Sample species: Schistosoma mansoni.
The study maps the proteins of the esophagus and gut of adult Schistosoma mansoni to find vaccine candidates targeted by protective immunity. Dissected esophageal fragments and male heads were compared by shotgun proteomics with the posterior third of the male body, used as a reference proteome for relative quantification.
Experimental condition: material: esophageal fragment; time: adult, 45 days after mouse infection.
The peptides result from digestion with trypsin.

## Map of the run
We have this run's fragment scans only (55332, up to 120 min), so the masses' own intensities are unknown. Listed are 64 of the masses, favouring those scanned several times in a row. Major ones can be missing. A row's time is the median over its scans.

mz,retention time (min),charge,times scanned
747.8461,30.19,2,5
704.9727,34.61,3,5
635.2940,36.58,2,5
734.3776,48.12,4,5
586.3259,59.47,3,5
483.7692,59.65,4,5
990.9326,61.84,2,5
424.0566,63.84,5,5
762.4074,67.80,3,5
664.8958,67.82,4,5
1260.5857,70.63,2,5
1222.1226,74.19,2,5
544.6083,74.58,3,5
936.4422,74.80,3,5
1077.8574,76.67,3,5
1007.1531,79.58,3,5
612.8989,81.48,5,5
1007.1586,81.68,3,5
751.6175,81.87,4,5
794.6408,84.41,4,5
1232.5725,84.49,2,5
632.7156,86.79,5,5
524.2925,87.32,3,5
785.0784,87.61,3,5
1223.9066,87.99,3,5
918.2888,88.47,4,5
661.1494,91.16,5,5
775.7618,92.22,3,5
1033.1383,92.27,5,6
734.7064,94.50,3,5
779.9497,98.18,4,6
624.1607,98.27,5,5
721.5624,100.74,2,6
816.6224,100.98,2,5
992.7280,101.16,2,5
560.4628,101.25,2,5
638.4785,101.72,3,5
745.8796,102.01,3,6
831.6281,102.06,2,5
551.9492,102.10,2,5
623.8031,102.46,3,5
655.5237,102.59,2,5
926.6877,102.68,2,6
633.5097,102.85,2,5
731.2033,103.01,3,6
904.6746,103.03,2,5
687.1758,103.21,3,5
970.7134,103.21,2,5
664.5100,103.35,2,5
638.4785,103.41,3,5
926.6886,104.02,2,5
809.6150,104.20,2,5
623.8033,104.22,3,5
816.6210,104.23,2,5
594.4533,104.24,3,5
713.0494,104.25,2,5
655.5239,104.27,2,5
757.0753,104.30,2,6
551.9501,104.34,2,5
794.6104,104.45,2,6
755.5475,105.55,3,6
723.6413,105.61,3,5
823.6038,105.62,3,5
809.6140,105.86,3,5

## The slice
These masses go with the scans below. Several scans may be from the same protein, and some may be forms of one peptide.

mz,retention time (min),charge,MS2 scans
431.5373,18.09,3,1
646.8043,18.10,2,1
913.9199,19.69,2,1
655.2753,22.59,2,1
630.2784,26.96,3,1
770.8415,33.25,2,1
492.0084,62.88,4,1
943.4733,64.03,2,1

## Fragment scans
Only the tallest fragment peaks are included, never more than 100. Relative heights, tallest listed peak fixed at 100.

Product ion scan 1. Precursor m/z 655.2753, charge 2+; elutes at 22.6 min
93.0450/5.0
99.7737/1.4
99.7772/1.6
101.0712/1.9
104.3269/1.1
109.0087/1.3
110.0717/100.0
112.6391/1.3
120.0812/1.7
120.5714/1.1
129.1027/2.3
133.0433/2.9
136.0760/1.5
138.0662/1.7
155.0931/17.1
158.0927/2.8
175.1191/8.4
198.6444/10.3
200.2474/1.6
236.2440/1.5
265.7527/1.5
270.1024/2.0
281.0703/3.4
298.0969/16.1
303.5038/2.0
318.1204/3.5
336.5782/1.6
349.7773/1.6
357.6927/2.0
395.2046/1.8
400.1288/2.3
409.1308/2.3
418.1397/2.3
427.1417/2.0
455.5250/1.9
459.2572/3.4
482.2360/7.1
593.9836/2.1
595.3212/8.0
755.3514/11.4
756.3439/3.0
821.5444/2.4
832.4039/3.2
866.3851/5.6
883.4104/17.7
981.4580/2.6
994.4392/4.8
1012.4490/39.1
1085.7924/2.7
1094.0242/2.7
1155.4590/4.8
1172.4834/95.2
Potential peptides: {"HC(cam)EQC(cam)LSGYR": 0.99}
From: Putative laminin gamma-1 chain (A0A3Q0KS26)
Marked peaks:
- imm. Q, 101.0712
- imm. H, 110.0717
- imm. C(cam), 133.0433
- imm. Y, 136.0760
- y1-NH3, 158.0927
- y1, 175.1191
- a2, 270.1024
- b2, 298.0969
- y3, 395.2046
- int. C(cam)EQ-H2O, 400.1288
- b3-H2O, 409.1308
- int. C(cam)EQ, 418.1397
- b3, 427.1417
- y4, 482.2360
- y5, 595.3212
- y6, 755.3514
- y7-NH3, 866.3851
- y7, 883.4104
- y8-H2O, 994.4392
- y8, 1012.4490
- y9-NH3, 1155.4590
- y9, 1172.4834

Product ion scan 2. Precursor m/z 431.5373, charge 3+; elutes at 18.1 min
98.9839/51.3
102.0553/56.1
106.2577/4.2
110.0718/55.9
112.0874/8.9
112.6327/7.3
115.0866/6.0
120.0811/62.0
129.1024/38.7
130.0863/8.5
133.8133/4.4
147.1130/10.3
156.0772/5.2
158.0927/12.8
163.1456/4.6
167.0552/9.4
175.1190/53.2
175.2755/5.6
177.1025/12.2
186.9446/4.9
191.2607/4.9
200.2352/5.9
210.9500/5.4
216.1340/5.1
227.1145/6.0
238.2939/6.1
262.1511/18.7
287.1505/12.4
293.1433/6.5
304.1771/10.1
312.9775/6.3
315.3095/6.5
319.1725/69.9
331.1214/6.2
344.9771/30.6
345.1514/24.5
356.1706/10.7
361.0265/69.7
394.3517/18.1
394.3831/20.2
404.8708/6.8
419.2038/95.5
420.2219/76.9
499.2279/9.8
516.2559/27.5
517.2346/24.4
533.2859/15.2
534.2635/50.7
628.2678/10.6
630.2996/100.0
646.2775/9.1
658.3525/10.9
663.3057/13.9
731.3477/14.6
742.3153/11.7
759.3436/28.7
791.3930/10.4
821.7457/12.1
Potential peptides: {"FRDPNENTGSR": 0.99}
From: GOLD domain-containing protein (A0A5K4F6B7)
Marked peaks:
- imm. E, 102.0553
- imm. R-NH3, 112.0874
- imm. F, 120.0811
- y1-NH3, 158.0927
- y1, 175.1190
- y2, 262.1511
- b2-NH3, 287.1505
- b2, 304.1771
- y3, 319.1725
- b3, 419.2038
- y4, 420.2219
- b4-NH3, 499.2279
- b4, 516.2559
- y5-NH3, 517.2346
- y5, 534.2635
- b5, 630.2996
- y6-NH3, 646.2775
- y6, 663.3057
- a6, 731.3477
- b6-NH3, 742.3153
- b6, 759.3436

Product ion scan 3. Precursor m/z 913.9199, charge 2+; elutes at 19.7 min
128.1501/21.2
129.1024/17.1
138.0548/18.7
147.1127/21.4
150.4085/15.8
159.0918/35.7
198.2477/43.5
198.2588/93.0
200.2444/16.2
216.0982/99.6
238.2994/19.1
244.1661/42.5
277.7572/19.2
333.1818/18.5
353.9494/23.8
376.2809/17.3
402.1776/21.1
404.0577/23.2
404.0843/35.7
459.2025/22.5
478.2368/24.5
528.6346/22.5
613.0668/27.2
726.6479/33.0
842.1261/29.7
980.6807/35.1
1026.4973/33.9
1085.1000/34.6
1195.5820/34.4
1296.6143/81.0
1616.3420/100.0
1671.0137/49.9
Potential peptides: {"SQWETGDQSSPHDKPK": 0.90}
From: GOLD domain-containing protein (A0A5K4F6B7)
Marked peaks:
- y1-H2O, 129.1024
- y1, 147.1127
- imm. W, 159.0918
- b2, 216.0982
- y2, 244.1661
- b3, 402.1776
- y11, 1195.5820
- y12, 1296.6143

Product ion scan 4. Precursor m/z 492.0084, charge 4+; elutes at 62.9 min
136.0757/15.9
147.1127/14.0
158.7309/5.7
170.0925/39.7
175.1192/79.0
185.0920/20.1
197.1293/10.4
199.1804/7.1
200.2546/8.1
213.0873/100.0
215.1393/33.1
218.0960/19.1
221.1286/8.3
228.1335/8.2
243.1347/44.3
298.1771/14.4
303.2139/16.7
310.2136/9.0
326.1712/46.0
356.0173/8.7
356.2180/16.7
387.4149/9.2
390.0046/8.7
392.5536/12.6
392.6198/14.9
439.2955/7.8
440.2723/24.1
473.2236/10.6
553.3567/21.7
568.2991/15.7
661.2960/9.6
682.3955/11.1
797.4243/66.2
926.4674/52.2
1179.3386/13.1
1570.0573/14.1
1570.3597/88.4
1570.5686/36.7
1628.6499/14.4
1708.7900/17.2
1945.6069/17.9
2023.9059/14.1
Potential peptides: {"ELIPDILNMEDELHKR": 0.99}
From: Putative laminin gamma-1 chain (A0A3Q0KS26)
Marked peaks:
- y1, 175.1192
- a2, 215.1393
- b2, 243.1347
- y2, 303.2139
- int. IPD, 326.1712
- b3, 356.2180
- y3, 440.2723
- y4, 553.3567
- b5, 568.2991
- y5, 682.3955
- y6, 797.4243
- y7, 926.4674

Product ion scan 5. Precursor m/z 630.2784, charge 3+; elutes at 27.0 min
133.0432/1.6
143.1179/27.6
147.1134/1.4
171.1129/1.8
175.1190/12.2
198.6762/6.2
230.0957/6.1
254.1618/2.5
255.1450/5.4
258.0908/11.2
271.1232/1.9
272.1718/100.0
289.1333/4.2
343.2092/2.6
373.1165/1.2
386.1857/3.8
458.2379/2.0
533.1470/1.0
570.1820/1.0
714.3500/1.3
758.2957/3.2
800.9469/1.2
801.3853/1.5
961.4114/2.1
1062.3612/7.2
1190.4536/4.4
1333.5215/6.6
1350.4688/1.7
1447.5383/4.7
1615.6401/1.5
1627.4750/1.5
Potential peptides: {"GIPC(cam)KPC(cam)DC(cam)SNNVDPR": 0.90}
From: Putative laminin gamma-1 chain (A0A3Q0KS26)
Marked peaks:
- imm. C(cam), 133.0432
- a2, 143.1179
- b2, 171.1129
- y1, 175.1190
- int. PC(cam)-CO, 230.0957
- y2-H2O, 254.1618
- y2-NH3, 255.1450
- int. PC(cam), 258.0908
- y2, 272.1718
- int. C(cam)K, 289.1333
- int. PC(cam)D, 373.1165
- int. PC(cam)K, 386.1857
- int. PC(cam)DC(cam), 533.1470
- y6, 714.3500
- int. PC(cam)KPC(cam)D, 758.2957
- y7, 801.3853
- y8, 961.4114
- y11, 1333.5215

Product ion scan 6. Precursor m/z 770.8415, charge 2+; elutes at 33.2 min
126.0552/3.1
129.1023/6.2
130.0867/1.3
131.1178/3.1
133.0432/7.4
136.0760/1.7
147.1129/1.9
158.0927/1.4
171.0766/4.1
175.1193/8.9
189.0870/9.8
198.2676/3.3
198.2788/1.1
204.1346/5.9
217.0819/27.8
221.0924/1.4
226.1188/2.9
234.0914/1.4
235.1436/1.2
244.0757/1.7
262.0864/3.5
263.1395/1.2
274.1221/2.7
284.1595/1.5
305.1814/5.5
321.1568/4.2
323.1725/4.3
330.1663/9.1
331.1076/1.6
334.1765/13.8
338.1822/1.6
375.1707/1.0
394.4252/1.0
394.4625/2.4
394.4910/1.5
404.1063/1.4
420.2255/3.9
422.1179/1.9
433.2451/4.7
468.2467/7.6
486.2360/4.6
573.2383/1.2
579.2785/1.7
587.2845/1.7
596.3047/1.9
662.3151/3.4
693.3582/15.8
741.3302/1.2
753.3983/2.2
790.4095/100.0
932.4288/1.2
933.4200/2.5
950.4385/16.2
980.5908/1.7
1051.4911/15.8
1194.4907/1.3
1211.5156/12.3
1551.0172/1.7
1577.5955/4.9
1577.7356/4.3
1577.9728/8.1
Potential peptides: {"SEIC(cam)TC(cam)PPQYTGK": 0.99}
From: Putative laminin gamma-1 chain (A0A3Q0KS26)
Marked peaks:
- y1-H2O, 129.1023
- y1-NH3, 130.0867
- imm. C(cam), 133.0432
- imm. Y, 136.0760
- y1, 147.1129
- a2, 189.0870
- y2, 204.1346
- b2, 217.0819
- int. PQ, 226.1188
- int. C(cam)T-CO, 234.0914
- int. C(cam)T-H2O, 244.0757
- int. C(cam)T, 262.0864
- int. IC(cam), 274.1221
- y3, 305.1814
- int. PPQ, 323.1725
- b3, 330.1663
- int. IC(cam)T, 375.1707
- int. C(cam)TC(cam)-H2O, 404.1063
- int. C(cam)TC(cam), 422.1179
- y4, 468.2467
- int. PPQY, 486.2360
- b5-H2O, 573.2383
- y5-NH3, 579.2785
- int. PPQYT, 587.2845
- y5, 596.3047
- y6, 693.3582
- y7, 790.4095
- y8-H2O, 932.4288
- y8-NH3, 933.4200
- y8, 950.4385
- y9, 1051.4911
- y10-NH3, 1194.4907
- y10, 1211.5156

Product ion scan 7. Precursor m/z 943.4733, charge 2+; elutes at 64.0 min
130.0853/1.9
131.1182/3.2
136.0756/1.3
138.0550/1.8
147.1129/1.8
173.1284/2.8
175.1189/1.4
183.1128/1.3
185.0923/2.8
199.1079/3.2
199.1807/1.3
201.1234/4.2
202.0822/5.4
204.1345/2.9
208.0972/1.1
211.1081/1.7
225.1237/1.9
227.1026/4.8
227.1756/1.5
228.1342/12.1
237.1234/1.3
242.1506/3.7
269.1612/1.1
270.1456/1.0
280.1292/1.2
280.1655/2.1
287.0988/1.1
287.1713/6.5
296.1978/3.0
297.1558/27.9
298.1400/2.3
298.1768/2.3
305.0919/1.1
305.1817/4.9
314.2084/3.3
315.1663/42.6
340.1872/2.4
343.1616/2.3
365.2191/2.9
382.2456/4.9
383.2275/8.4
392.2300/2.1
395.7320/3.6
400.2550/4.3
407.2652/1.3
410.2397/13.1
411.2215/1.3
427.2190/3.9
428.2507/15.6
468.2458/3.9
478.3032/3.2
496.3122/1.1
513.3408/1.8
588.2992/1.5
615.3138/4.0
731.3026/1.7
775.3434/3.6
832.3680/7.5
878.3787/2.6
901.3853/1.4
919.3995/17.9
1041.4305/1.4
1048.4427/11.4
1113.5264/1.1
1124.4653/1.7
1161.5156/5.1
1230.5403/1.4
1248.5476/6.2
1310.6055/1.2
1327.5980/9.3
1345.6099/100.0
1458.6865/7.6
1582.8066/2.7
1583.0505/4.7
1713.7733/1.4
Potential peptides: {"INSLLPSIESGC(cam)FYTGK": 0.99}
From: Putative laminin gamma-1 chain (A0A3Q0KS26)
Marked peaks:
- y1-NH3, 130.0853
- imm. Y, 136.0756
- y1, 147.1129
- int. SL-CO, 173.1284
- int. SL-H2O, 183.1128
- int. PS, 185.0923
- int. LL-CO, 199.1807
- int. SL, 201.1234
- int. NS, 202.0822
- y2, 204.1345
- b2-NH3, 211.1081
- int. LL, 227.1756
- b2, 228.1342
- int. LPS-H2O, 280.1655
- a3, 287.1713
- int. SLL-H2O, 296.1978
- b3-H2O, 297.1558
- b3-NH3, 298.1400
- int. LPS, 298.1768
- int. SGC(cam), 305.0919
- y3, 305.1817
- int. SLL, 314.2084
- b3, 315.1663
- a4, 400.2550
- b4-H2O, 410.2397
- b4-NH3, 411.2215
- int. PSIE, 427.2190
- b4, 428.2507
- y4, 468.2458
- y5, 615.3138
- y6, 775.3434
- y7, 832.3680
- y8-H2O, 901.3853
- y8, 919.3995
- y9, 1048.4427
- y10, 1161.5156
- y11-H2O, 1230.5403
- y11, 1248.5476
- y12-H2O, 1327.5980
- y12, 1345.6099
- y13, 1458.6865

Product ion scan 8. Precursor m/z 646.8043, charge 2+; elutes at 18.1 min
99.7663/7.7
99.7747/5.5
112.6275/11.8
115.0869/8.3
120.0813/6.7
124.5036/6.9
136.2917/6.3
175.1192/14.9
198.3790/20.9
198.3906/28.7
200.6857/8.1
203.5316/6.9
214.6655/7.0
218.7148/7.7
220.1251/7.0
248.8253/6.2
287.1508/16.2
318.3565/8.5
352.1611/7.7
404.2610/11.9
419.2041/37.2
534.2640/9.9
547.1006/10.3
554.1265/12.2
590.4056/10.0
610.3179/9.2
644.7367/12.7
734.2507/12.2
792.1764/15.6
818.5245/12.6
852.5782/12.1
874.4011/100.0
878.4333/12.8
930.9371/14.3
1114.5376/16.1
The same neutral mass as scan 2, at another charge and at about the same time. Recurring here: that scan's b3, y1 and y5.
Potential peptides: {"FRDPNENTGSR": 0.90}
From: GOLD domain-containing protein (A0A5K4F6B7)
Marked peaks:
- imm. F, 120.0813
- y1, 175.1192
- b2-NH3, 287.1508
- b3, 419.2041
- y5, 534.2640
- y8, 874.4011

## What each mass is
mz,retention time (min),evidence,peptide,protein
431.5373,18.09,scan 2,FRDPNENTGSR,GOLD domain-containing protein (A0A5K4F6B7)
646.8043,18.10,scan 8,FRDPNENTGSR,GOLD domain-containing protein (A0A5K4F6B7)
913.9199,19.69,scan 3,SQWETGDQSSPHDKPK,GOLD domain-containing protein (A0A5K4F6B7)
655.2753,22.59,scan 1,HC(cam)EQC(cam)LSGYR,Putative laminin gamma-1 chain (A0A3Q0KS26)
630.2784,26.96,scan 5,GIPC(cam)KPC(cam)DC(cam)SNNVDPR,Putative laminin gamma-1 chain (A0A3Q0KS26)
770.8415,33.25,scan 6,SEIC(cam)TC(cam)PPQYTGK,Putative laminin gamma-1 chain (A0A3Q0KS26)
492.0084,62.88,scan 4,ELIPDILNMEDELHKR,Putative laminin gamma-1 chain (A0A3Q0KS26)
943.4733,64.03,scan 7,INSLLPSIESGC(cam)FYTGK,Putative laminin gamma-1 chain (A0A3Q0KS26)

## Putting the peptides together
- Scans 1, 4, 5, 6 and 7: 5 peptides of Putative laminin gamma-1 chain (A0A3Q0KS26). These scans cover residues 591-603, 727-742, 765-774, 1316-1331 and 1527-1543 of its 1555 residues.
- Scans 2, 3 and 8: 2 peptides of GOLD domain-containing protein (A0A5K4F6B7). These scans cover residues 269-295 of its 603 residues.